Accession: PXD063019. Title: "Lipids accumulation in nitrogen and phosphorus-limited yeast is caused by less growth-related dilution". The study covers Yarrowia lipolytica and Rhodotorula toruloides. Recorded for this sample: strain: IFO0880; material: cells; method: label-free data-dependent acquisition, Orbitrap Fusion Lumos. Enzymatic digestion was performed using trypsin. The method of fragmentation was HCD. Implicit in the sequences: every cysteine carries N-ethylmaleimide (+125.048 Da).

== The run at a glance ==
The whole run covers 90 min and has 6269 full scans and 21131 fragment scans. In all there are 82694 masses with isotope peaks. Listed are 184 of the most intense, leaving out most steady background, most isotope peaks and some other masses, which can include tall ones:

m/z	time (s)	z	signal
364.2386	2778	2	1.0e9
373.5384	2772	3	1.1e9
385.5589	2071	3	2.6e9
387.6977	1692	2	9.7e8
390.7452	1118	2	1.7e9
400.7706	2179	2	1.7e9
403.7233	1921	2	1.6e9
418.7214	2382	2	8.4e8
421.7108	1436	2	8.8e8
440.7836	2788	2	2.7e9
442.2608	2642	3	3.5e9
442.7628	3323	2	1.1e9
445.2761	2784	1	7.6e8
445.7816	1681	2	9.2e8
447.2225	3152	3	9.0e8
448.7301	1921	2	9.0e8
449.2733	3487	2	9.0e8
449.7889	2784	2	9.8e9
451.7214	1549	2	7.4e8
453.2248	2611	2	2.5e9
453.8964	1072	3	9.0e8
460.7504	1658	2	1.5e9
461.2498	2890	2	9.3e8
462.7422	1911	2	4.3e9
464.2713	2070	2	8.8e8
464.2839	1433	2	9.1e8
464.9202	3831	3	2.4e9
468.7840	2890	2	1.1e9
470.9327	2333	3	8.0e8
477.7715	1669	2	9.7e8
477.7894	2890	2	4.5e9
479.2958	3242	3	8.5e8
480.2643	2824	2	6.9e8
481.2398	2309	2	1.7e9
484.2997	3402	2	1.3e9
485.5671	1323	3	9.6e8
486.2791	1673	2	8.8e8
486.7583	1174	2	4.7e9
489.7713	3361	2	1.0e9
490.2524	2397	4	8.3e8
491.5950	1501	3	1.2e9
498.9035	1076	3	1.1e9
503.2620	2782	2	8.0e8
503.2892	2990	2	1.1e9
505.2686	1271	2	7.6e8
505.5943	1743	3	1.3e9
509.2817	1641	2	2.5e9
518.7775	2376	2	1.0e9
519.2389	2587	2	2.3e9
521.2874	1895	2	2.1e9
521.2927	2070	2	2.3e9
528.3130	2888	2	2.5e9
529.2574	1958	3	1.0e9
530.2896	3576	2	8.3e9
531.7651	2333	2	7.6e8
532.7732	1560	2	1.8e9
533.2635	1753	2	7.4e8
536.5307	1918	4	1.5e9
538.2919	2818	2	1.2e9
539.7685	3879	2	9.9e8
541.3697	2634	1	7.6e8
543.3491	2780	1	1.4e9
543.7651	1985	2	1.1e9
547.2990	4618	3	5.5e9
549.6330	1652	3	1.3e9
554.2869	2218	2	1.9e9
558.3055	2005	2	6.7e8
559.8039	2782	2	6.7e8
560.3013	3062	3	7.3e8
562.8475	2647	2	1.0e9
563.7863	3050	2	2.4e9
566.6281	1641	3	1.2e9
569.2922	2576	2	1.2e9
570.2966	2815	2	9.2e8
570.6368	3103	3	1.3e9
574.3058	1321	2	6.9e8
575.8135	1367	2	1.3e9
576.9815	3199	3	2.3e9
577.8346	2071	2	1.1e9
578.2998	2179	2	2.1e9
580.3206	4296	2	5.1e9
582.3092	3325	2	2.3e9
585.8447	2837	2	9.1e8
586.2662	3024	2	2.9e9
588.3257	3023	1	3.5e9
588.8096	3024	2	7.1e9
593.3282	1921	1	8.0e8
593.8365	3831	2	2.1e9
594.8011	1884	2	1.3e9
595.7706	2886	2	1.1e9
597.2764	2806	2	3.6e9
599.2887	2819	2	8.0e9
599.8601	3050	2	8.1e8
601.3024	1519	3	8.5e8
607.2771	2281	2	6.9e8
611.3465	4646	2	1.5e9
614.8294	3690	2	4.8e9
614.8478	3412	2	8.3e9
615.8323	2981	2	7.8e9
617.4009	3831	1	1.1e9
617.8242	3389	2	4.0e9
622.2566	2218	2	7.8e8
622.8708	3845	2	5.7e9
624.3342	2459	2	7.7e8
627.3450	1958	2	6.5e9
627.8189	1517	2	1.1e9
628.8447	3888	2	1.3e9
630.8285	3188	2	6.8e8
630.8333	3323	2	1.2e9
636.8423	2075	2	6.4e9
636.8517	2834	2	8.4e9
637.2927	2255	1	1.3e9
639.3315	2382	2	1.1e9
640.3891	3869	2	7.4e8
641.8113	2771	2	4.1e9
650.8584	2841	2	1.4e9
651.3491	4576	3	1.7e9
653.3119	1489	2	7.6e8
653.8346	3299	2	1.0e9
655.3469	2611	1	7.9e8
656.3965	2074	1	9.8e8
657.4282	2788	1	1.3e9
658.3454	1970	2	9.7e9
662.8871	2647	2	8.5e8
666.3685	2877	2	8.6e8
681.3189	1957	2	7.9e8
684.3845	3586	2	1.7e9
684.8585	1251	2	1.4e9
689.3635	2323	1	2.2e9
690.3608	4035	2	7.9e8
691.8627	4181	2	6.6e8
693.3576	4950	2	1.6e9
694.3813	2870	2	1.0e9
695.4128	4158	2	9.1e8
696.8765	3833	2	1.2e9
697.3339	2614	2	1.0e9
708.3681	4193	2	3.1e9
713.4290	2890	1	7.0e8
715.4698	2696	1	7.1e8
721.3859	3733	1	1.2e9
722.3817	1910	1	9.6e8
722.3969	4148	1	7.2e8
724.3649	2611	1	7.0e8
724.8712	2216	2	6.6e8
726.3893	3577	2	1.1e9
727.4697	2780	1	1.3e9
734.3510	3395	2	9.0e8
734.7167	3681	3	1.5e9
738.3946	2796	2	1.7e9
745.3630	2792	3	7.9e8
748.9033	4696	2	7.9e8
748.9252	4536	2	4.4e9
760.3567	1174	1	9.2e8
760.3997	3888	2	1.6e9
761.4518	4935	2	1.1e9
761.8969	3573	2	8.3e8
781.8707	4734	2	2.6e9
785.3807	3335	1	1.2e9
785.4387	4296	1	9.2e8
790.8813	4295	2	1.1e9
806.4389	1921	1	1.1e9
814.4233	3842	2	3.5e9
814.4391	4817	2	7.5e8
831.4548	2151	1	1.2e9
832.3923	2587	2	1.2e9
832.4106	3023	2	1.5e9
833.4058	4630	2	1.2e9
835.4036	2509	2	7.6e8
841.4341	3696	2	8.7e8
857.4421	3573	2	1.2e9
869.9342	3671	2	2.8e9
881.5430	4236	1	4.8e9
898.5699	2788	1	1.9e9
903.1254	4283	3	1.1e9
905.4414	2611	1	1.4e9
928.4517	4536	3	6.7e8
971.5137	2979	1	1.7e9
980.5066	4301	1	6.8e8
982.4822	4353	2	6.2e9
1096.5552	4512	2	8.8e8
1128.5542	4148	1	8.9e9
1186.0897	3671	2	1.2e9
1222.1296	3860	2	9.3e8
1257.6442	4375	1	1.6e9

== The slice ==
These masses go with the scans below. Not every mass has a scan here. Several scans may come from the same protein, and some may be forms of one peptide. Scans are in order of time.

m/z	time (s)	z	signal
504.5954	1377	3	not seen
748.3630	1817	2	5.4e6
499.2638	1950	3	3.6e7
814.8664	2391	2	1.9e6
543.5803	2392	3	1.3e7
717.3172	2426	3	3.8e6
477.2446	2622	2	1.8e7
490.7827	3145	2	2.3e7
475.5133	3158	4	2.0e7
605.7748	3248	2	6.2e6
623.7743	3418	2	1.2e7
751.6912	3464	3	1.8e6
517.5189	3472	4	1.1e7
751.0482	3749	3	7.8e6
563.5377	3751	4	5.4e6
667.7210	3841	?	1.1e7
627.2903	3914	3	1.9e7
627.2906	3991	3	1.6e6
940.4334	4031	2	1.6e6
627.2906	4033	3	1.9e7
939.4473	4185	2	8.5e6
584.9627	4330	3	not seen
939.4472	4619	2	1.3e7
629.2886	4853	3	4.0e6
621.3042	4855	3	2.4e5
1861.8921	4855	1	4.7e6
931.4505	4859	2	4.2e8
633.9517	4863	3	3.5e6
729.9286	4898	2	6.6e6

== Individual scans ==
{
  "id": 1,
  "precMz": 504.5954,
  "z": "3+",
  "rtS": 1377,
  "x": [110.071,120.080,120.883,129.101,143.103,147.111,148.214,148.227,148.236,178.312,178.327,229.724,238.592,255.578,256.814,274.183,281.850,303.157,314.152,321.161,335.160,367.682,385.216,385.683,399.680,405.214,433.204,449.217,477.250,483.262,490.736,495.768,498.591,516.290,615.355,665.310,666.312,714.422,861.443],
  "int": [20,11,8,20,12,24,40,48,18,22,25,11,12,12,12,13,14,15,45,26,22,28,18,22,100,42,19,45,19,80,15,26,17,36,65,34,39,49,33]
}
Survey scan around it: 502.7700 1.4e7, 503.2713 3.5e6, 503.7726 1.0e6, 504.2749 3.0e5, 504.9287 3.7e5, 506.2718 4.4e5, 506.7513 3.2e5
Peptide call: LRDM(+15.99)HEVVLNNR
How sure: fairly confident
Protein: Splicing factor Cactin (FGENESH: predicted gene_2.413, A0A0K3C928)
Peaks accounted for: 110.071 (immonium H); 335.160 (b5++); 385.216 (b3+); 399.680 (b6++); 449.217 (b7++); 483.262 (precursor-CH4SO+++); 498.591 (precursor-H2O+++); 516.290 (y4+); 615.355 (y5+); 714.422 (y6+)

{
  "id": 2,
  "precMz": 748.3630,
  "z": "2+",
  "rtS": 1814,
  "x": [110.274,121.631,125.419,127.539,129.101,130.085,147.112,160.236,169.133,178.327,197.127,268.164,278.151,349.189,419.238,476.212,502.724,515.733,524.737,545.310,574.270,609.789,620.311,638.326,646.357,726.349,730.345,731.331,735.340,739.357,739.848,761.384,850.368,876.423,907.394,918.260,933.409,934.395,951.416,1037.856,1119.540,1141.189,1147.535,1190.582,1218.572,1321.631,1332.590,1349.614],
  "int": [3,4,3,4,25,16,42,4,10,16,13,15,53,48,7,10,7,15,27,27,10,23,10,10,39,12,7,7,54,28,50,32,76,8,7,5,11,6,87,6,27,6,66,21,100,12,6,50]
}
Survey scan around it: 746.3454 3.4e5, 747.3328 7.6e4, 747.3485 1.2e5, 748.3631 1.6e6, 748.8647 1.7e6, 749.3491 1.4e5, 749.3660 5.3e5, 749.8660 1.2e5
Peptide call: RVYSNN(+0.98)DTPVAMK
How sure: confident
Protein: Elongation factor 1-gamma 1 (FGENESH: predicted gene_11.40, A0A0K3CL51)
Peaks accounted for: 129.101 (y1-H2O+); 130.085 (y1-NH3+); 147.112 (y1+); 169.133 (internal PV-CO); 197.127 (internal PV); 268.164 (internal PVA); 278.151 (y2+); 349.189 (y3+); 419.238 (b3+); 476.212 (b8++); 515.733 (b9-H2O++); 524.737 (b9++); 545.310 (y5+); 574.270 (b10++); 609.789 (b11++); 620.311 (b5+); 646.357 (y6+); 735.340 (b6+); 739.357 (precursor-H2O++); 739.848 (precursor-NH3++); 761.384 (y7+); 850.368 (b7+); 933.409 (b8-H2O+); 934.395 (b8-NH3+); 951.416 (b8+); 1119.540 (a10+); 1147.535 (b10+); 1190.582 (a11+); 1218.572 (b11+); 1332.590 (b12-NH3+); 1349.614 (b12+)

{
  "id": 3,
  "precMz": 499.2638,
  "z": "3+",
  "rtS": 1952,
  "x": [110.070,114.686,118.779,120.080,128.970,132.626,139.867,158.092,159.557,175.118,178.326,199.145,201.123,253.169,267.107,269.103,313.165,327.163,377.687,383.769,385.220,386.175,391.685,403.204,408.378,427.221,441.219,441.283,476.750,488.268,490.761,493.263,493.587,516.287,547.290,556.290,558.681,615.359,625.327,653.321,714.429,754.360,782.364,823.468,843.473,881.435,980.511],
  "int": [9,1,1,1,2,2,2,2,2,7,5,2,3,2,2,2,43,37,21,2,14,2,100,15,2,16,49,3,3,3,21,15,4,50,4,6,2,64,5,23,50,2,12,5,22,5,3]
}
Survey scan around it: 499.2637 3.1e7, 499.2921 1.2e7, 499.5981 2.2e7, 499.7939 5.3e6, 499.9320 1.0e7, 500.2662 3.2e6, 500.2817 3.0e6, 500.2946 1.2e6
Compared with scan 1, this peptide measures about 15.99 Da lighter. Recurring here: that scan's b3+, y4+, y5+ and y6+. Shifted by that mass, divided by the ion's charge: that scan's b5++ to 327.163, b6++ to 391.685, b7++ to 441.219.
Peptide call: LRDMHEVVLNNR
How sure: confident
Protein: Splicing factor Cactin (FGENESH: predicted gene_2.413, A0A0K3C928)
Peaks accounted for: 110.070 (immonium H); 158.092 (y1-NH3+); 175.118 (y1+); 199.145 (internal VV); 253.169 (b2-NH3+); 327.163 (b5++); 385.220 (b3+); 386.175 (y3-NH3+); 391.685 (b6++); 403.204 (y3+); 441.219 (b7++); 490.761 (b8++); 493.263 (precursor-H2O+++); 493.587 (precursor-NH3+++); 516.287 (y4+); 547.290 (b9++); 556.290 (y9++); 615.359 (y5+); 625.327 (a5+); 653.321 (b5+); 714.429 (y6+); 782.364 (b6+); 843.473 (y7+); 881.435 (b7+); 980.511 (b8+)

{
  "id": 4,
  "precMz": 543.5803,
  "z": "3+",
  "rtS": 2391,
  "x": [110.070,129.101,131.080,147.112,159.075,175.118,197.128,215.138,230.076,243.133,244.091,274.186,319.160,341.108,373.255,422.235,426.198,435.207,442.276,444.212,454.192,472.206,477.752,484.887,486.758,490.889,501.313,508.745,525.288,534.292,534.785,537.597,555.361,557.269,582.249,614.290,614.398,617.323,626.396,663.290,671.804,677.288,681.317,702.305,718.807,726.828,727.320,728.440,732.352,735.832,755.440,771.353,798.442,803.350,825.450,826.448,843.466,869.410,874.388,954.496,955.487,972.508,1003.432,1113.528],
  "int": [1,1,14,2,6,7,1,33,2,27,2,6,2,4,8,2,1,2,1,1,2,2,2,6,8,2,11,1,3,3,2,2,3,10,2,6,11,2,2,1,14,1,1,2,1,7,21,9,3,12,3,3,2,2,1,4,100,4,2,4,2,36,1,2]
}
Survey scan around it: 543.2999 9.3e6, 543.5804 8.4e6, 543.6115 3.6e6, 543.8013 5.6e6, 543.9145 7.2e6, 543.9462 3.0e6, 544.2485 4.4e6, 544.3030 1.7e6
Peptide call: SAQDNPFHDANLGDK
How sure: confident
Protein: Splicing factor Cactin (FGENESH: predicted gene_2.413, A0A0K3C928)
Peaks accounted for: 110.070 (immonium H); 129.101 (y1-H2O+); 131.080 (a2+); 147.112 (y1+); 159.075 (b2+); 319.160 (y3+); 426.198 (y8-H2O++); 435.207 (y8++); 490.889 (y13+++); 508.745 (y9++); 557.269 (y10++); 614.290 (y11++); 617.323 (y6+); 663.290 (y12-NH3++); 671.804 (y12++); 726.828 (y13-H2O++); 727.320 (y13-NH3++); 732.352 (y7+); 735.832 (y13++); 771.353 (y14++); 869.410 (y8+); 1113.528 (y10+)

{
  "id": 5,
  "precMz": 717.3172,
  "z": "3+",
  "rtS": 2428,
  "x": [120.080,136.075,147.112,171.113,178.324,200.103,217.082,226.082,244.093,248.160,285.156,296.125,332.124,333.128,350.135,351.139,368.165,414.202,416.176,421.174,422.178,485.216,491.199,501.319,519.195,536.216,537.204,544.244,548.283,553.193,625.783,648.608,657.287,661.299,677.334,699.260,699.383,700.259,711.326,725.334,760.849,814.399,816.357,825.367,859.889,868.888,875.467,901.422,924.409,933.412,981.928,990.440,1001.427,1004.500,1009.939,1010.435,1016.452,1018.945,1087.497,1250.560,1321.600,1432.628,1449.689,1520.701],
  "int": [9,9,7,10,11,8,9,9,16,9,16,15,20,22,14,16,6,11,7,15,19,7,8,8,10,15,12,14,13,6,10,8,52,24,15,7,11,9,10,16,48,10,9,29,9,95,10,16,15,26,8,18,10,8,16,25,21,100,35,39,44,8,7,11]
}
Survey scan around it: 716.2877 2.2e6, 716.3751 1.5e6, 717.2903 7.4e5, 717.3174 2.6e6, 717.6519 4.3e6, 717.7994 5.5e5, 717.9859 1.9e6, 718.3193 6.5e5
Peptide call: unknown

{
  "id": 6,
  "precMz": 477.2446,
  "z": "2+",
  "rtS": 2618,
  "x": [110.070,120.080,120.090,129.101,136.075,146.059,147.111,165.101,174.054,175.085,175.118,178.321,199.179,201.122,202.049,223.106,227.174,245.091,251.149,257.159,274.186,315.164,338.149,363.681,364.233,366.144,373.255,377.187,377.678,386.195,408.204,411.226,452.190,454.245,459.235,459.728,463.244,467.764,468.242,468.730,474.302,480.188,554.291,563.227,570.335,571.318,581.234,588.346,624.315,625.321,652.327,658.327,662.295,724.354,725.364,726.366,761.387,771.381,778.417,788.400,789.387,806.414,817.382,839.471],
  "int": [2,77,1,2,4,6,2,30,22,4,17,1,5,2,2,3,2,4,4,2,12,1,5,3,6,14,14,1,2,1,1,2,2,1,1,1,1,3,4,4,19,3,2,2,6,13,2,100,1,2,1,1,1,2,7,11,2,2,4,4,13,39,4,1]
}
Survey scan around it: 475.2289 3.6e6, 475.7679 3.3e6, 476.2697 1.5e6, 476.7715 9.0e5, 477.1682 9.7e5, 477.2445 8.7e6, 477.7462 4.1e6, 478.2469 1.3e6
Peptide call: FW(+31.99)NTVVR
How sure: fairly confident
Protein: Elongation factor 1-gamma 1 (FGENESH: predicted gene_11.40, A0A0K3CL51)
Peaks accounted for: 120.080 (immonium F); 175.118 (y1+); 201.122 (internal TV); 257.159 (y2-NH3+); 274.186 (y2+); 315.164 (internal NTV); 338.149 (a2+); 366.144 (b2+); 373.255 (y3+); 452.190 (a3+); 468.242 (precursor-H2O++); 468.730 (precursor-NH3++); 474.302 (y4+); 480.188 (b3+); 563.227 (b4-H2O+); 570.335 (y5-H2O+); 571.318 (y5-NH3+); 581.234 (b4+); 588.346 (y5+); 662.295 (b5-H2O+); 788.400 (y6-H2O+); 789.387 (y6-NH3+); 806.414 (y6+)

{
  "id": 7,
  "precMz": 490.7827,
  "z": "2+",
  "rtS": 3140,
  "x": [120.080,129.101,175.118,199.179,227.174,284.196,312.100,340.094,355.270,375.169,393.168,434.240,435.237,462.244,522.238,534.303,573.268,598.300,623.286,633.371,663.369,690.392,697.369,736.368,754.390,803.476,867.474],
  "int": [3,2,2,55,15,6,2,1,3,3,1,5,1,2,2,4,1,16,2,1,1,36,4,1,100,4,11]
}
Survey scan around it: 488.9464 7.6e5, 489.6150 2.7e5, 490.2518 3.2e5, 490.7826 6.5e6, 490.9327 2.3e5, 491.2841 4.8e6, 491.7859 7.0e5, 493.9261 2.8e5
Peptide call: IIGVYM(+15.99)IR
How sure: confident
Protein: Elongation factor 1-gamma 1 (FGENESH: predicted gene_11.40, A0A0K3CL51)
Peaks accounted for: 175.118 (y1+); 199.179 (a2+); 227.174 (b2+); 284.196 (b3+); 434.240 (y7++); 435.237 (y3+); 534.303 (y4-CH4SO+); 598.300 (y4+); 633.371 (y5-CH4SO+); 690.392 (y6-CH4SO+); 697.369 (y5+); 754.390 (y6+); 803.476 (y7-CH4SO+); 867.474 (y7+)

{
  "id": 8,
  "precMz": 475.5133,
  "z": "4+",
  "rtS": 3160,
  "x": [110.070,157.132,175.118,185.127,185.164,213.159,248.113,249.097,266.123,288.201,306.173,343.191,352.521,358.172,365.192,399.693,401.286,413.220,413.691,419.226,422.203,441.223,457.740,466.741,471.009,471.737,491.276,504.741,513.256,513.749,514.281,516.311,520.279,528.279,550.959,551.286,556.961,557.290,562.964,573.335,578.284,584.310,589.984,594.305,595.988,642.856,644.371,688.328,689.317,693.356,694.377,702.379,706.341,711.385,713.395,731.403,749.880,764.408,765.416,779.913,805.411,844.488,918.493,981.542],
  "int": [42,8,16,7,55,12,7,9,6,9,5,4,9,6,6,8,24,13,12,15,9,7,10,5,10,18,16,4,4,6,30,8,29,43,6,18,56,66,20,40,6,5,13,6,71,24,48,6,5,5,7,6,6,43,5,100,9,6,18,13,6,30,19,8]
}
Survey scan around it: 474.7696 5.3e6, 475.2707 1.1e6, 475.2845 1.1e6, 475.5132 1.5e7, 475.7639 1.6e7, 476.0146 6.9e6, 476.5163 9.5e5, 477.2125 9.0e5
Peptide call: LVQHHGFVHLSAGDLLR
How sure: confident
Protein: Uridylate kinase (FGENESH: predicted gene_3.385, A0A0K3CB05)
Peaks accounted for: 110.070 (immonium H); 175.118 (y1+); 185.164 (a2+); 213.159 (b2+); 266.123 (internal QH); 288.201 (y2+); 352.521 (b9+++); 365.192 (internal VQH); 401.286 (y3+); 419.226 (b11+++); 441.223 (internal HGFV); 471.009 (precursor-H2O++++); 491.276 (y9++); 516.311 (y4+); 520.279 (y14+++); 528.279 (b9++); 562.964 (y15+++); 573.335 (y5+); 595.988 (y16+++); 642.856 (y12++); 644.371 (y6+); 702.379 (y13-H2O++); 711.385 (y13++); 713.395 (y7-H2O+); 731.403 (y7+); 749.880 (b14++); 779.913 (y14++); 844.488 (y8+); 918.493 (b8+); 981.542 (y9+)

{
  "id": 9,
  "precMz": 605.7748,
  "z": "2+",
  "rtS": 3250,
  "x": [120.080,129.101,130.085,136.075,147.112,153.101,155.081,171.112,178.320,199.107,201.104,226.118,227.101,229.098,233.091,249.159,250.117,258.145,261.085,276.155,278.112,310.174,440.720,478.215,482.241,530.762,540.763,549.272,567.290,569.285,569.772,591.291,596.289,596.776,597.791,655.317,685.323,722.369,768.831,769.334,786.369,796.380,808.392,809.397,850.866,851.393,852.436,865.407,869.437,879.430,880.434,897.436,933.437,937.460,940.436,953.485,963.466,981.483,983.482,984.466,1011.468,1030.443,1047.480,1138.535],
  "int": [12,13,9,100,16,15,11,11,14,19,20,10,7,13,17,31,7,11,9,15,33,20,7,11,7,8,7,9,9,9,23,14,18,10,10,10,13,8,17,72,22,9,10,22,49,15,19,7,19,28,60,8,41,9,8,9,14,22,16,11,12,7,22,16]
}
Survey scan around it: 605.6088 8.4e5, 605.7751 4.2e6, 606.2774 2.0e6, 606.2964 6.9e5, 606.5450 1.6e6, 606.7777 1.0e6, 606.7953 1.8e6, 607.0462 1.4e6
Peptide call: YNFTM(+15.99)LDYK
How sure: confident
Protein: Elongation factor 1-gamma 1 (FGENESH: predicted gene_11.40, A0A0K3CL51)
Peaks accounted for: 120.080 (immonium F); 129.101 (y1-H2O+); 130.085 (y1-NH3+); 136.075 (immonium Y); 147.112 (y1+); 250.117 (a2+); 261.085 (b2-NH3+); 278.112 (b2+); 310.174 (y2+); 596.776 (precursor-H2O++); 685.323 (y5+); 722.369 (y6-CH4SO+); 786.369 (y6+); 869.437 (y7-CH4SO+); 933.437 (y7+); 983.482 (y8-CH4SO+); 1030.443 (y8-NH3+); 1047.480 (y8+)

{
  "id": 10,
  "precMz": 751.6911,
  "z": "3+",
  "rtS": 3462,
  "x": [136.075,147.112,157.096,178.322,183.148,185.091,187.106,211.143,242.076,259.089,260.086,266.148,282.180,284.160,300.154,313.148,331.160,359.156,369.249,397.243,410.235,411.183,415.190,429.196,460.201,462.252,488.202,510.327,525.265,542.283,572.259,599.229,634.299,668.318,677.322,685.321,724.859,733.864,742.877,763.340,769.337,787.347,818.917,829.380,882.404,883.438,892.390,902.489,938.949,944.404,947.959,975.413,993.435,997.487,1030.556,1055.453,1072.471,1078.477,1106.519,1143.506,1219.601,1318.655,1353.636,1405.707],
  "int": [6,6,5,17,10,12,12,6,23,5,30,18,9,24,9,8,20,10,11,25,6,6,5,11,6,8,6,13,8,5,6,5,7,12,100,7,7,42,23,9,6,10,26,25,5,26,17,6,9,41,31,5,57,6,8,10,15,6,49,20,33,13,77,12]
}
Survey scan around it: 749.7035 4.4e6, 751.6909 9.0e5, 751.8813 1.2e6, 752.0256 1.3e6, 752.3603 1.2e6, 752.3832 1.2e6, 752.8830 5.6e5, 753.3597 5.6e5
Peptide call: GSDVEEGLLPLAQN(+0.98)GSGSQHEK
How sure: confident
Protein: Glycosyl transferase CAP10 domain-containing protein (FGENESH: predicted gene_11.280, A0A0K3CLV6)
Peaks accounted for: 147.112 (y1+); 183.148 (internal LP-CO); 211.143 (internal LP); 242.076 (b3-H2O+); 260.086 (b3+); 282.180 (internal PLA); 300.154 (internal EGL); 331.160 (a4+); 359.156 (b4+); 415.190 (y8++); 429.196 (internal EEGL); 460.201 (a5+); 488.202 (b5+); 525.265 (internal PLAQN(+0.98)); 572.259 (y11++); 599.229 (b6-H2O+); 668.318 (y13-H2O++); 677.322 (y13++); 685.321 (y6+); 724.859 (y14-H2O++); 733.864 (y14++); 769.337 (b8-H2O+); 787.347 (b8+); 818.917 (y16++); 829.380 (y8+); 883.438 (y17++); 938.949 (y18-H2O++); 944.404 (y9+); 947.959 (y18++); 997.487 (b10+); 1055.453 (y10-NH3+); 1072.471 (y10+); 1143.506 (y11+); 1353.636 (y13+)

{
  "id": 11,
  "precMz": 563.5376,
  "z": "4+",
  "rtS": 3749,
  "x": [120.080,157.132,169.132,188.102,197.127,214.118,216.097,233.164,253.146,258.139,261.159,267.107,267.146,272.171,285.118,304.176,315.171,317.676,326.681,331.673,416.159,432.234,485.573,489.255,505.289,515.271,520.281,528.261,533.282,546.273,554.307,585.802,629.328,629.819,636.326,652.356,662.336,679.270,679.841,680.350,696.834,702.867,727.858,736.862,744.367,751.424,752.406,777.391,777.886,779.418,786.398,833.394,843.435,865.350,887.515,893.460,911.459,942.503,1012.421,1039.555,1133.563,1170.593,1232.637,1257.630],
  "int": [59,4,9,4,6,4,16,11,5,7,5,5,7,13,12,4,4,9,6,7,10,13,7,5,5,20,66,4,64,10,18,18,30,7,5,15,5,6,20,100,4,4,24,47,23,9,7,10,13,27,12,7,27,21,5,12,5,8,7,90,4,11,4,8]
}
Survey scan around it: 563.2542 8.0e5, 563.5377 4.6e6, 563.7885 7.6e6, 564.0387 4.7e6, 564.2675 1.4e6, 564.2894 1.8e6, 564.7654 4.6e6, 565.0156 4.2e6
Peptide call: RFQTFVNTSMPVVDYYRK
How sure: confident
Protein: Uridylate kinase (FGENESH: predicted gene_3.385, A0A0K3CB05)
Peaks accounted for: 120.080 (immonium F); 169.132 (internal PV-CO); 188.102 (internal NT-CO); 197.127 (internal PV); 214.118 (internal VN); 216.097 (internal NT); 258.139 (b4-H2O++); 267.146 (b4++); 304.176 (b2+); 315.171 (y4++); 331.673 (b5-H2O++); 432.234 (b3+); 505.289 (a4+); 515.271 (b4-H2O+); 520.281 (y8++); 533.282 (b4+); 585.802 (y9++); 652.356 (a5+); 662.336 (b5-H2O+); 679.841 (y11++); 680.350 (b5+); 727.858 (y12-H2O++); 736.862 (y12++); 744.367 (y5+); 751.424 (a6+); 777.391 (y13-H2O++); 777.886 (y13-NH3++); 779.418 (b6+); 786.398 (y13++); 843.435 (y6+); 893.460 (b7+); 942.503 (y7+); 1039.555 (y8+); 1170.593 (y9+); 1257.630 (y10+)

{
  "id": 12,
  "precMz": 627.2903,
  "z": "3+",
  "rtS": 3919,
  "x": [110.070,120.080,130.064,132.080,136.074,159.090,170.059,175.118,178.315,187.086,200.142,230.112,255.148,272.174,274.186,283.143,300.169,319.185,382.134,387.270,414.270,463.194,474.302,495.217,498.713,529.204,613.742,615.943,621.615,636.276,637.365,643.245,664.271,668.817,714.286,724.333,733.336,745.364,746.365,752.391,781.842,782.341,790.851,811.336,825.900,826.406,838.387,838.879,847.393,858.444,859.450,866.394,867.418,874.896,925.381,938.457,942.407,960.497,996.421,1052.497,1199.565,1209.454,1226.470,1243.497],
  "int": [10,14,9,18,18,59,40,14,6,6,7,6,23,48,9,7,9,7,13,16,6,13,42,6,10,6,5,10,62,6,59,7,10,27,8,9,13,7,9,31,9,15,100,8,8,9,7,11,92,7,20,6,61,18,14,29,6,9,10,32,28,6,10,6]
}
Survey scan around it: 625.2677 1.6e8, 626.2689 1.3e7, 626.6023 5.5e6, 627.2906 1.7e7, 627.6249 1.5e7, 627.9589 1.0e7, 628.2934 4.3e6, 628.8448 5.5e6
Peptide call: WLDEHFNAN(+0.98)DYSIVR
How sure: confident
Protein: Elongation factor 1-gamma 1 (FGENESH: predicted gene_11.40, A0A0K3CL51)
Peaks accounted for: 110.070 (immonium H); 120.080 (immonium F); 136.074 (immonium Y); 159.090 (immonium W); 175.118 (y1+); 272.174 (a2+); 274.186 (y2+); 300.169 (b2+); 319.185 (y5++); 382.134 (internal DEH); 387.270 (y3+); 463.194 (b7-NH3++); 474.302 (y4+); 495.217 (internal LDEH); 498.713 (b8-NH3++); 529.204 (internal DEHF); 613.742 (b10-NH3++); 621.615 (precursor-NH3+++); 637.365 (y5+); 668.817 (y11++); 724.333 (y12-H2O++); 733.336 (y12++); 752.391 (y6+); 781.842 (y13-H2O++); 782.341 (y13-NH3++); 790.851 (y13++); 838.387 (y14-H2O++); 838.879 (y14-NH3++); 847.393 (y14++); 867.418 (y7+); 925.381 (b7-NH3+); 938.457 (y8+); 942.407 (b7+); 996.421 (b8-NH3+); 1052.497 (y9+); 1199.565 (y10+); 1226.470 (b10-NH3+); 1243.497 (b10+)

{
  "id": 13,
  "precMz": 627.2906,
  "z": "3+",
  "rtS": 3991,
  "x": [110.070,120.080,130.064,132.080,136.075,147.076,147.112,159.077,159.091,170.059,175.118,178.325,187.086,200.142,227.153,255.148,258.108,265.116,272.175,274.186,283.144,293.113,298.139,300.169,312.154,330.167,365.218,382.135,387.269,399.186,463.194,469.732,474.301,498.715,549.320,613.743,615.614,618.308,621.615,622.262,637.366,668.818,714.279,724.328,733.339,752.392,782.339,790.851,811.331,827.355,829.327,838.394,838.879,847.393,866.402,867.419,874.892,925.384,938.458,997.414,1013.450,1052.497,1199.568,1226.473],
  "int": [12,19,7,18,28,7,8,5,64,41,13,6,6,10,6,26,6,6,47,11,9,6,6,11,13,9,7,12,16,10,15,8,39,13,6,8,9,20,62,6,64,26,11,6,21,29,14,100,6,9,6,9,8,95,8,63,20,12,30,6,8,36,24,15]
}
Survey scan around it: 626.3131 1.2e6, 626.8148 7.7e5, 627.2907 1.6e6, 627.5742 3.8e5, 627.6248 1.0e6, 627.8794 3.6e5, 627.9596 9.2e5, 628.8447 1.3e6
The same precursor as scan 12. The peaks in common include that scan's y7+, y8+, y9+, y10+, y11++, y12++, y13++ and y14++.
Peptide call: WLDEHFNAN(+0.98)DYSIVR
How sure: confident
Protein: Elongation factor 1-gamma 1 (FGENESH: predicted gene_11.40, A0A0K3CL51)
Peaks accounted for: 110.070 (immonium H); 120.080 (immonium F); 136.075 (immonium Y); 159.091 (immonium W); 175.118 (y1+); 272.175 (a2+); 274.186 (y2+); 300.169 (b2+); 382.135 (internal DEH); 387.269 (y3+); 463.194 (b7-NH3++); 469.732 (y8++); 474.301 (y4+); 498.715 (b8-NH3++); 613.743 (b10-NH3++); 621.615 (precursor-NH3+++); 637.366 (y5+); 668.818 (y11++); 724.328 (y12-H2O++); 733.339 (y12++); 752.392 (y6+); 782.339 (y13-NH3++); 790.851 (y13++); 838.394 (y14-H2O++); 838.879 (y14-NH3++); 847.393 (y14++); 867.419 (y7+); 925.384 (b7-NH3+); 938.458 (y8+); 1013.450 (b8+); 1052.497 (y9+); 1199.568 (y10+); 1226.473 (b10-NH3+)

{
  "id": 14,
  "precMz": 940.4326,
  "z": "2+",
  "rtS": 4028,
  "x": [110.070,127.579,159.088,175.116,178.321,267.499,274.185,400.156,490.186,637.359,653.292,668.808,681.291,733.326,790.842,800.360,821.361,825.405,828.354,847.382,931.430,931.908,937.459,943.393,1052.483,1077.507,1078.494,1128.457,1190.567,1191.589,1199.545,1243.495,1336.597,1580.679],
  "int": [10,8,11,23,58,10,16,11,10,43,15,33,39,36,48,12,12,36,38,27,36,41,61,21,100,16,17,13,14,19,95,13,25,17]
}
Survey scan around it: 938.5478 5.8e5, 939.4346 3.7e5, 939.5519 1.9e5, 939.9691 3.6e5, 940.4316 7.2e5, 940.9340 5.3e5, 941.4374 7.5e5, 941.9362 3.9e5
The same neutral mass as scan 13, in a different charge state. A modification may sit on another residue here, which would move the fragments between the two sites. Recurring here: that scan's y2+, y5+, y9+, y10+, y11++, y12++, y13++ and y14++.
Peptide call: WLDEHFN(+0.98)ANDYSIVR
How sure: confident
Protein: Elongation factor 1-gamma 1 (FGENESH: predicted gene_11.40, A0A0K3CL51)
Peaks accounted for: 110.070 (immonium H); 159.088 (immonium W); 175.116 (y1+); 274.185 (y2+); 400.156 (internal HFN(+0.98)); 637.359 (y5+); 653.292 (a5+); 668.808 (y11++); 681.291 (b5+); 733.326 (y12++); 790.842 (y13++); 800.360 (a6+); 828.354 (b6+); 847.382 (y14++); 931.908 (precursor-NH3++); 937.459 (y8+); 943.393 (b7+); 1052.483 (y9+); 1128.457 (b9+); 1199.545 (y10+); 1243.495 (b10+); 1336.597 (y11+); 1580.679 (y13+)

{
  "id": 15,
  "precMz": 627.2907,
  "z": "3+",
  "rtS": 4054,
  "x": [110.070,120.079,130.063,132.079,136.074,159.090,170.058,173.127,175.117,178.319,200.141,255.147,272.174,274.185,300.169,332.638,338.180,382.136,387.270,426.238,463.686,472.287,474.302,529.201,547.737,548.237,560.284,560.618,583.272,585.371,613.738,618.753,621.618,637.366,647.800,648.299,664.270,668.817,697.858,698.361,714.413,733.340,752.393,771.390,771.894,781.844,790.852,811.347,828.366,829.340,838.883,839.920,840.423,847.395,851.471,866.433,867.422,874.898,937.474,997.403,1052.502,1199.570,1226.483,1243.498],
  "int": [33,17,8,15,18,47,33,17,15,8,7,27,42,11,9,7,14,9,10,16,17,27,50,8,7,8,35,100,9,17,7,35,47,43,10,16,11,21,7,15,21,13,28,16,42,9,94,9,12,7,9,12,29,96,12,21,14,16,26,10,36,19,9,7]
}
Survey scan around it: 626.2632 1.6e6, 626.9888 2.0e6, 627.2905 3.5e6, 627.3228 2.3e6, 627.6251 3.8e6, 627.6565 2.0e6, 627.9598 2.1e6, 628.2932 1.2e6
Same precursor as scan 13. A modification may sit on another residue here, which would move the fragments between the two sites. Shared peaks include scan 13's y5+, y6+, y9+, y10+, y11++, y12++, y13++ and y14++.
Peptide call: WLDEHFN(+0.98)ANDYSIVR
How sure: confident
Protein: Elongation factor 1-gamma 1 (FGENESH: predicted gene_11.40, A0A0K3CL51)
Peaks accounted for: 110.070 (immonium H); 120.079 (immonium F); 136.074 (immonium Y); 159.090 (immonium W); 175.117 (y1+); 272.174 (a2+); 274.185 (y2+); 300.169 (b2+); 382.136 (internal DEH); 387.270 (y3+); 463.686 (b7-NH3++); 474.302 (y4+); 529.201 (internal DEHF); 613.738 (b10-NH3++); 621.618 (precursor-NH3+++); 637.366 (y5+); 668.817 (y11++); 733.340 (y12++); 752.393 (y6+); 781.844 (y13-H2O++); 790.852 (y13++); 828.366 (b6+); 838.883 (y14-NH3++); 847.395 (y14++); 866.433 (y7+); 937.474 (y8+); 997.403 (b8-NH3+); 1052.502 (y9+); 1199.570 (y10+); 1226.483 (b10-NH3+); 1243.498 (b10+)

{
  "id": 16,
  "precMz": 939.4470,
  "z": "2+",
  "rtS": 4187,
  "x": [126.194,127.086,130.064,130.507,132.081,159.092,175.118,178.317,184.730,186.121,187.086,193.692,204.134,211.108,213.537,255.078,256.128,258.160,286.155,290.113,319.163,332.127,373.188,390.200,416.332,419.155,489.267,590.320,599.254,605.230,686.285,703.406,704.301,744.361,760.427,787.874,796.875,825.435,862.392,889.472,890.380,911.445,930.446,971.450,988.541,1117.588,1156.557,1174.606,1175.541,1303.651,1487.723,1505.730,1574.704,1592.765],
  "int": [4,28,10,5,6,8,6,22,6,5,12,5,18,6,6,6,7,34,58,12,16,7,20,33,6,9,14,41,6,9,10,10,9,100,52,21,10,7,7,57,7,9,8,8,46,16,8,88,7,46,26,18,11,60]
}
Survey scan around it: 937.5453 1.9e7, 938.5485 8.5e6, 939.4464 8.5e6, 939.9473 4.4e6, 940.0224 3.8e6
Peptide call: VWSW(+15.99)EGEVEGLTVADGK
How sure: fairly confident
Protein: Elongation factor 1-gamma 1 (FGENESH: predicted gene_11.40, A0A0K3CL51)
Peaks accounted for: 159.092 (immonium W); 204.134 (y2+); 258.160 (a2+); 286.155 (b2+); 319.163 (y3+); 332.127 (internal W(+15.99)E); 373.188 (b3+); 390.200 (y4+); 489.267 (y5+); 590.320 (y6+); 686.285 (b5-H2O+); 703.406 (y7+); 704.301 (b5+); 744.361 (y14-H2O++); 760.427 (y8+); 787.874 (y15-H2O++); 796.875 (y15++); 889.472 (y9+); 890.380 (b7+); 930.446 (precursor-H2O++); 971.450 (b8-H2O+); 988.541 (y10+); 1117.588 (y11+); 1174.606 (y12+); 1303.651 (y13+); 1487.723 (y14-H2O+); 1505.730 (y14+); 1592.765 (y15+)

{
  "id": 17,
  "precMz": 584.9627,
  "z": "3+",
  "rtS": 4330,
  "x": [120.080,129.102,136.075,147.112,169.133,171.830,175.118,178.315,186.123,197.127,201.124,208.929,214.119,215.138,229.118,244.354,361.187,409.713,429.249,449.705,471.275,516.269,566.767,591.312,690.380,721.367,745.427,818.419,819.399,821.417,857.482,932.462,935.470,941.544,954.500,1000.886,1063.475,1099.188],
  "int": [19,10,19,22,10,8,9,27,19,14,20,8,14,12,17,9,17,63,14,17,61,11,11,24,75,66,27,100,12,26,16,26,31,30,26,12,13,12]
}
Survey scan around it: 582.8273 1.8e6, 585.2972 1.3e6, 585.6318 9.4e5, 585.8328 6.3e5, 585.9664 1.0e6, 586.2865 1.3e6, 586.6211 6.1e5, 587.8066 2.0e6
Peptide call: KFDTVVMNPPFGSWK
How sure: fairly confident
Protein: S-adenosyl-L-methionine-dependent methyltransferase (AAT19DRAFT_16770, A0A2T0A4I8)
Peaks accounted for: 120.080 (immonium F); 129.102 (y1-H2O+); 147.112 (y1+); 201.124 (internal TV); 361.187 (y6++); 409.713 (y7++); 591.312 (b5+); 690.380 (b6+); 721.367 (y6+); 818.419 (y7+); 821.417 (b7+); 932.462 (y8+); 935.470 (b8+)

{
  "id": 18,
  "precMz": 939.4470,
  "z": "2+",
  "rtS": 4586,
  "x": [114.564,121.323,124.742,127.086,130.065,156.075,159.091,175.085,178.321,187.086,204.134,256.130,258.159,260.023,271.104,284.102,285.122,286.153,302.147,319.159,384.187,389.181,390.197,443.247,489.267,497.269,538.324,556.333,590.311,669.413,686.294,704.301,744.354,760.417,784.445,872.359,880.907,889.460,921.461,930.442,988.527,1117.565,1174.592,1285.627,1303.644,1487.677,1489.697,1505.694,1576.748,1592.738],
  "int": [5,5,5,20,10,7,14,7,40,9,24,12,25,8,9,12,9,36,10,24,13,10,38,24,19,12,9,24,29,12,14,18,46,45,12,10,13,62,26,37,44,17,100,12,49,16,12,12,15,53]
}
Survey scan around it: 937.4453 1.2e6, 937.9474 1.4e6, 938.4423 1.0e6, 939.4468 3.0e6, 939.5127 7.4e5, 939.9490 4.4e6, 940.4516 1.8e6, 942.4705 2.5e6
Peptide call: VWSW(+15.99)EGEVEGLTVADGK
How sure: doubtful
Next best: VW(+15.99)SWEGEVEGLTVADGK, doubtful
The peaks do not settle the modification site.
Protein: Elongation factor 1-gamma 1 (FGENESH: predicted gene_11.40, A0A0K3CL51), if the peptide is right
Peaks accounted for (first sequence): 159.091 (immonium W); 204.134 (y2+); 258.159 (a2+); 286.153 (b2+); 319.159 (y3+); 390.197 (y4+); 489.267 (y5+); 590.311 (y6+); 686.294 (b5-H2O+); 704.301 (b5+); 744.354 (y14-H2O++); 760.417 (y8+); 872.359 (b7-H2O+); 880.907 (y16-H2O++); 889.460 (y9+); 930.442 (precursor-H2O++); 988.527 (y10+); 1117.565 (y11+); 1174.592 (y12+); 1285.627 (y13-H2O+); 1303.644 (y13+); 1505.694 (y14+); 1592.738 (y15+)

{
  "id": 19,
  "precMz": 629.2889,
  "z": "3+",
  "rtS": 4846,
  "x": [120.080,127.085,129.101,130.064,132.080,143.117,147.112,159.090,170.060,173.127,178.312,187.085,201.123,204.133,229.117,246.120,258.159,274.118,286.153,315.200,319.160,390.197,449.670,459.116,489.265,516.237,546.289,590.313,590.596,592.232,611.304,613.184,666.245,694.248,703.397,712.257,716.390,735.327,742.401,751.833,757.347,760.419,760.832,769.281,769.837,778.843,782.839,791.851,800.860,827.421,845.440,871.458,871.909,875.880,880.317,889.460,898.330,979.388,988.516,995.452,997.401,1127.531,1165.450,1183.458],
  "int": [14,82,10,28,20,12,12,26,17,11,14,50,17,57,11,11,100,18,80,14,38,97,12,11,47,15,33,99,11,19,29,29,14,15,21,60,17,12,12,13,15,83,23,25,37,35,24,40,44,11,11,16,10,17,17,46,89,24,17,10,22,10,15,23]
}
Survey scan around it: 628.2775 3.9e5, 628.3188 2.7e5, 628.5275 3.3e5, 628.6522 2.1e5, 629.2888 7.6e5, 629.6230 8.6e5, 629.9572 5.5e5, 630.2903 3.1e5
Against scan 16, the neutral mass is about 7.97 Da heavier. The peaks in common include scan 16's y2+, y3+, y4+, y5+, y6+, y7+, y8+ and y9+. Moved by the same mass, divided by the ion's charge: scan 16's b5+ to 712.257, b7+ to 898.330, y15++ to 800.860.
Peptide call: VWSWEGEVEGLTVADGK plus an aluminium ion in place of three protons (+23.958 Da), site not determined
How sure: fairly confident
Protein: Elongation factor 1-gamma 1 (FGENESH: predicted gene_11.40, A0A0K3CL51)
Peaks accounted for: 129.101 (y1-H2O+); 147.112 (y1+); 159.090 (immonium W); 173.127 (internal TV-CO); 201.123 (internal TV); 204.133 (y2+); 229.117 (internal EV); 258.159 (a2+); 274.118 (internal WS); 286.153 (b2+); 319.160 (y3+); 390.197 (y4+); 489.265 (y5+); 590.313 (y6+); 694.248 (b5-H2O+); 703.397 (y7+); 712.257 (b5+); 742.401 (y8-H2O+); 757.347 (y14++); 760.419 (y8+); 769.281 (b6+); 791.851 (y15-H2O++); 800.860 (y15++); 871.458 (y9-H2O+); 880.317 (b7-H2O+); 889.460 (y9+); 898.330 (b7+); 979.388 (b8-H2O+); 988.516 (y10+); 997.401 (b8+); 1165.450 (b10-H2O+); 1183.458 (b10+)

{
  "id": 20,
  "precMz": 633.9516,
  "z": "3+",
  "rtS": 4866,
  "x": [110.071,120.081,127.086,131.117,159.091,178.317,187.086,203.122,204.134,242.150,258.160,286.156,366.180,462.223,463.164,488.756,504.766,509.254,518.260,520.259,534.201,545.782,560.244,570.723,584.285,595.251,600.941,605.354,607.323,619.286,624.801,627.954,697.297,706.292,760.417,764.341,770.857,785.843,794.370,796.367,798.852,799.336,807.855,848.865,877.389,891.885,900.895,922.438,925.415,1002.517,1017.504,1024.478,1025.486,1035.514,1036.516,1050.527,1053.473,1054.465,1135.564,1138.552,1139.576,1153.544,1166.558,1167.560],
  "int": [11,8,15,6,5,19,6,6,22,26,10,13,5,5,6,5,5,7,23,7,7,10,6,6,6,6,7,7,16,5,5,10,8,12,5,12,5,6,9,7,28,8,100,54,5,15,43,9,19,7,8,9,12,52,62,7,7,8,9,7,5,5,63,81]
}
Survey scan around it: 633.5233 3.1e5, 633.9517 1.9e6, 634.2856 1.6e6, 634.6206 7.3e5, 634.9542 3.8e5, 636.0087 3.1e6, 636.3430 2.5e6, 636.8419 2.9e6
Peptide call: no confident match

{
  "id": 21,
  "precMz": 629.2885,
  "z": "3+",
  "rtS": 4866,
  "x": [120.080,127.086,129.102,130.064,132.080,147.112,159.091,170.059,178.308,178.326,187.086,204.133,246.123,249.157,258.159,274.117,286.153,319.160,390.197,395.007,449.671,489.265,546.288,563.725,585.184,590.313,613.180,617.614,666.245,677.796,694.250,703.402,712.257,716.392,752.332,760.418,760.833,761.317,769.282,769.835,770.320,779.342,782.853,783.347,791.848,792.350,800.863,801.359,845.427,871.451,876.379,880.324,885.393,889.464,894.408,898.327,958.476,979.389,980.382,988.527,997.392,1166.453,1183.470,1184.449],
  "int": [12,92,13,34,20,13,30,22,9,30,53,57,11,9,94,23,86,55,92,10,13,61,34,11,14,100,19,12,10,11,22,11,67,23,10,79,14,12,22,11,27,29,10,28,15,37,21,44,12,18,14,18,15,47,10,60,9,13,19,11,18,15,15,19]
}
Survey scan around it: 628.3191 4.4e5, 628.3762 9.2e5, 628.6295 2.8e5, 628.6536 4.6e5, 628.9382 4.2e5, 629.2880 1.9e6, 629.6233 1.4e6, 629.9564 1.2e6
The same precursor as scan 19 and at about the same time. Shared peaks include that scan's y4+, y5+, y6+, y7+, y8+, y9+, y10+ and y15++.
Peptide call: VWSWEGEVEGLTVADGK with an aluminium ion in place of three protons (+23.958 Da); the site is not settled
How sure: fairly confident
Protein: Elongation factor 1-gamma 1 (FGENESH: predicted gene_11.40, A0A0K3CL51)
Peaks accounted for: 129.102 (y1-H2O+); 147.112 (y1+); 159.091 (immonium W); 204.133 (y2+); 246.123 (internal WS-CO); 258.159 (a2+); 274.117 (internal WS); 286.153 (b2+); 319.160 (y3+); 390.197 (y4+); 489.265 (y5+); 590.313 (y6+); 694.250 (b5-H2O+); 703.402 (y7+); 712.257 (b5+); 760.418 (y8+); 769.282 (b6+); 791.848 (y15-H2O++); 792.350 (y15-NH3++); 800.863 (y15++); 871.451 (y9-H2O+); 880.324 (b7-H2O+); 889.464 (y9+); 898.327 (b7+); 979.389 (b8-H2O+); 988.527 (y10+); 997.392 (b8+); 1183.470 (b10+)

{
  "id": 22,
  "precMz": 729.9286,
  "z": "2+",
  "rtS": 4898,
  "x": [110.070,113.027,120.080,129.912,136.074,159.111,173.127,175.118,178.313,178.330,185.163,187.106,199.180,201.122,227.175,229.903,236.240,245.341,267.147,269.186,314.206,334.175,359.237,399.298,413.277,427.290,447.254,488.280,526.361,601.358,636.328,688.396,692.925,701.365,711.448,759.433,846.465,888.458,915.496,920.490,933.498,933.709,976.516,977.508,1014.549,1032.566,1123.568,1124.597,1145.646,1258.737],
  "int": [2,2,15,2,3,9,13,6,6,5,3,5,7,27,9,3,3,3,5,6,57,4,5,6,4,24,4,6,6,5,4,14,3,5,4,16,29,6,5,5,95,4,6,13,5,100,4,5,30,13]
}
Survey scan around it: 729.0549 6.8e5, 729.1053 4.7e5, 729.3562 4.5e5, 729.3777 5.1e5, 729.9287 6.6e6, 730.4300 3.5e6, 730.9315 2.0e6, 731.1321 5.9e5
Peptide call: SLLIVSSASLEALR
How sure: confident
Protein: Splicing factor Cactin (FGENESH: predicted gene_2.413, A0A0K3C928)
Peaks accounted for: 159.111 (internal VS-CO); 173.127 (a2+); 175.118 (y1+); 187.106 (internal VS); 199.180 (internal LL-CO); 201.122 (b2+); 227.175 (internal LL); 314.206 (b3+); 359.237 (y3+); 399.298 (a4+); 413.277 (internal LIVS); 427.290 (b4+); 488.280 (y4+); 526.361 (b5+); 601.358 (y5+); 688.396 (y6+); 759.433 (y7+); 846.465 (y8+); 933.498 (y9+); 1014.549 (y10-H2O+); 1032.566 (y10+); 1145.646 (y11+); 1258.737 (y12+)

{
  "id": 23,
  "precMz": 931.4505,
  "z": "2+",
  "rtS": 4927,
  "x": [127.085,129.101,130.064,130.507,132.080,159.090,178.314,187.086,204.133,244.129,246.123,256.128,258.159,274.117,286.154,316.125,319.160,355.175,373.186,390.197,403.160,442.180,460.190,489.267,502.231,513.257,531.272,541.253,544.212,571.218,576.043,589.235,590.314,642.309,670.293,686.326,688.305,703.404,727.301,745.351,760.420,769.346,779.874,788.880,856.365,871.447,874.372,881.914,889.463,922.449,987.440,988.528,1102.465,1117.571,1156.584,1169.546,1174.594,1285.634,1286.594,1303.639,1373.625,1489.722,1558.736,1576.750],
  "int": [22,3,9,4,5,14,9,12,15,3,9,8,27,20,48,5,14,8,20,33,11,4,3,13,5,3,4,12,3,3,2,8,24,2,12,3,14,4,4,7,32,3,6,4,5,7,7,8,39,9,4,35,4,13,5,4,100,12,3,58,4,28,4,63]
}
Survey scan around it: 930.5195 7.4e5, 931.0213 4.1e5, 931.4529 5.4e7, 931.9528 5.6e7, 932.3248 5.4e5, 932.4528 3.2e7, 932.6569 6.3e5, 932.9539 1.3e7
Compared with scan 16, the neutral mass is about 15.99 Da lighter. Shared peaks include scan 16's y6+, y7+, y8+, y9+, y10+, y11+, y12+ and y13+. Shifted by that mass, divided by the ion's charge: scan 16's b5+ to 688.305, b7+ to 874.372, y14+ to 1489.722, y15+ to 1576.750, y15++ to 788.880.
Peptide call: VWSWEGEVEGLTVADGK
How sure: confident
Protein: Elongation factor 1-gamma 1 (FGENESH: predicted gene_11.40, A0A0K3CL51)
Peaks accounted for: 129.101 (y1-H2O+); 159.090 (immonium W); 204.133 (y2+); 246.123 (internal WS-CO); 258.159 (a2+); 274.117 (internal WS); 286.154 (b2+); 319.160 (y3+); 355.175 (b3-H2O+); 373.186 (b3+); 390.197 (y4+); 403.160 (internal SWE); 489.267 (y5+); 541.253 (b4-H2O+); 589.235 (internal WSWE); 590.314 (y6+); 670.293 (b5-H2O+); 688.305 (b5+); 703.404 (y7+); 745.351 (y14++); 760.420 (y8+); 779.874 (y15-H2O++); 788.880 (y15++); 856.365 (b7-H2O+); 871.447 (y9-H2O+); 874.372 (b7+); 881.914 (y16++); 889.463 (y9+); 922.449 (precursor-H2O++); 988.528 (y10+); 1102.465 (b9+); 1117.571 (y11+); 1156.584 (y12-H2O+); 1174.594 (y12+); 1285.634 (y13-H2O+); 1286.594 (y13-NH3+); 1303.639 (y13+); 1373.625 (b12+); 1489.722 (y14+); 1558.736 (y15-H2O+); 1576.750 (y15+)

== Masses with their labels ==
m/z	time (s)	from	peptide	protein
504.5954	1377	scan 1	LRDM(+15.99)HEVVLNNR	Splicing factor Cactin (A0A0K3C928)
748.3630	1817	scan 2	RVYSNN(+0.98)DTPVAMK	Elongation factor 1-gamma 1 (A0A0K3CL51)
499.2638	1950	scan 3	LRDMHEVVLNNR	Splicing factor Cactin (A0A0K3C928)
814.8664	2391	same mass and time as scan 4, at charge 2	SAQDNPFHDANLGDK	Splicing factor Cactin (A0A0K3C928)
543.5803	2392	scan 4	SAQDNPFHDANLGDK	Splicing factor Cactin (A0A0K3C928)
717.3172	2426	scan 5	unassigned	-
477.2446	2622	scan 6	FW(+31.99)NTVVR	Elongation factor 1-gamma 1 (A0A0K3CL51)
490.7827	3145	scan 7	IIGVYM(+15.99)IR	Elongation factor 1-gamma 1 (A0A0K3CL51)
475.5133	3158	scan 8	LVQHHGFVHLSAGDLLR	Uridylate kinase (A0A0K3CB05)
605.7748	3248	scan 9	YNFTM(+15.99)LDYK	Elongation factor 1-gamma 1 (A0A0K3CL51)
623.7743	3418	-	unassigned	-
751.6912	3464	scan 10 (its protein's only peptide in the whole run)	GSDVEEGLLPLAQN(+0.98)GSGSQHEK	Glycosyl transferase CAP10 domain-containing protein (A0A0K3CLV6) (rests on one peptide)
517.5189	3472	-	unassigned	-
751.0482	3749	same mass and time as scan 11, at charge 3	RFQTFVNTSMPVVDYYRK	Uridylate kinase (A0A0K3CB05)
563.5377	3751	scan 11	RFQTFVNTSMPVVDYYRK	Uridylate kinase (A0A0K3CB05)
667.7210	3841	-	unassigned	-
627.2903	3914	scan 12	WLDEHFNAN(+0.98)DYSIVR	Elongation factor 1-gamma 1 (A0A0K3CL51)
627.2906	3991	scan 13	WLDEHFNAN(+0.98)DYSIVR	Elongation factor 1-gamma 1 (A0A0K3CL51)
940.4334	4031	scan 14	WLDEHFN(+0.98)ANDYSIVR	Elongation factor 1-gamma 1 (A0A0K3CL51)
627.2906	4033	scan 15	WLDEHFN(+0.98)ANDYSIVR	Elongation factor 1-gamma 1 (A0A0K3CL51)
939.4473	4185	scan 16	VWSW(+15.99)EGEVEGLTVADGK	Elongation factor 1-gamma 1 (A0A0K3CL51)
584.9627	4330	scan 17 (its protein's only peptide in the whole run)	KFDTVVMNPPFGSWK	S-adenosyl-L-methionine-dependent methyltransferase (A0A2T0A4I8) (rests on one peptide)
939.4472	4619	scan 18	VWSW(+15.99)EGEVEGLTVADGK (only a guess)	Elongation factor 1-gamma 1 (A0A0K3CL51), if the peptide is right
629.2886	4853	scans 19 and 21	VWSWEGEVEGLTVADGK with an aluminium ion in place of three protons (+23.958 Da); the site is not settled	Elongation factor 1-gamma 1 (A0A0K3CL51)
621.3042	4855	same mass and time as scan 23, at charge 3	VWSWEGEVEGLTVADGK	Elongation factor 1-gamma 1 (A0A0K3CL51)
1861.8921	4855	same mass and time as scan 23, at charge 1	VWSWEGEVEGLTVADGK	Elongation factor 1-gamma 1 (A0A0K3CL51)
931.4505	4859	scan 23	VWSWEGEVEGLTVADGK	Elongation factor 1-gamma 1 (A0A0K3CL51)
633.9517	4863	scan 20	unassigned	-
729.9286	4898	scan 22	SLLIVSSASLEALR	Splicing factor Cactin (A0A0K3C928)

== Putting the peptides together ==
- Scans 1, 3, 4 and 22: 3 peptides of Splicing factor Cactin (FGENESH: predicted gene_2.413, A0A0K3C928). These scans cover residues 150-164, 339-352 and 426-437 of its 711 residues.
- Scans 2, 6, 7, 9, 12, 13, 14, 15, 16, 19, 21 and 23: 6 peptides of Elongation factor 1-gamma 1 (FGENESH: predicted gene_11.40, A0A0K3CL51). These scans cover residues 188-194, 273-300, 348-355, 372-380 and 389-405 of its 408 residues. Scan 18 may belong here too.
- Scans 8 and 11: 2 peptides of Uridylate kinase (FGENESH: predicted gene_3.385, A0A0K3CB05). These scans cover residues 47-63 and 187-204 of its 234 residues.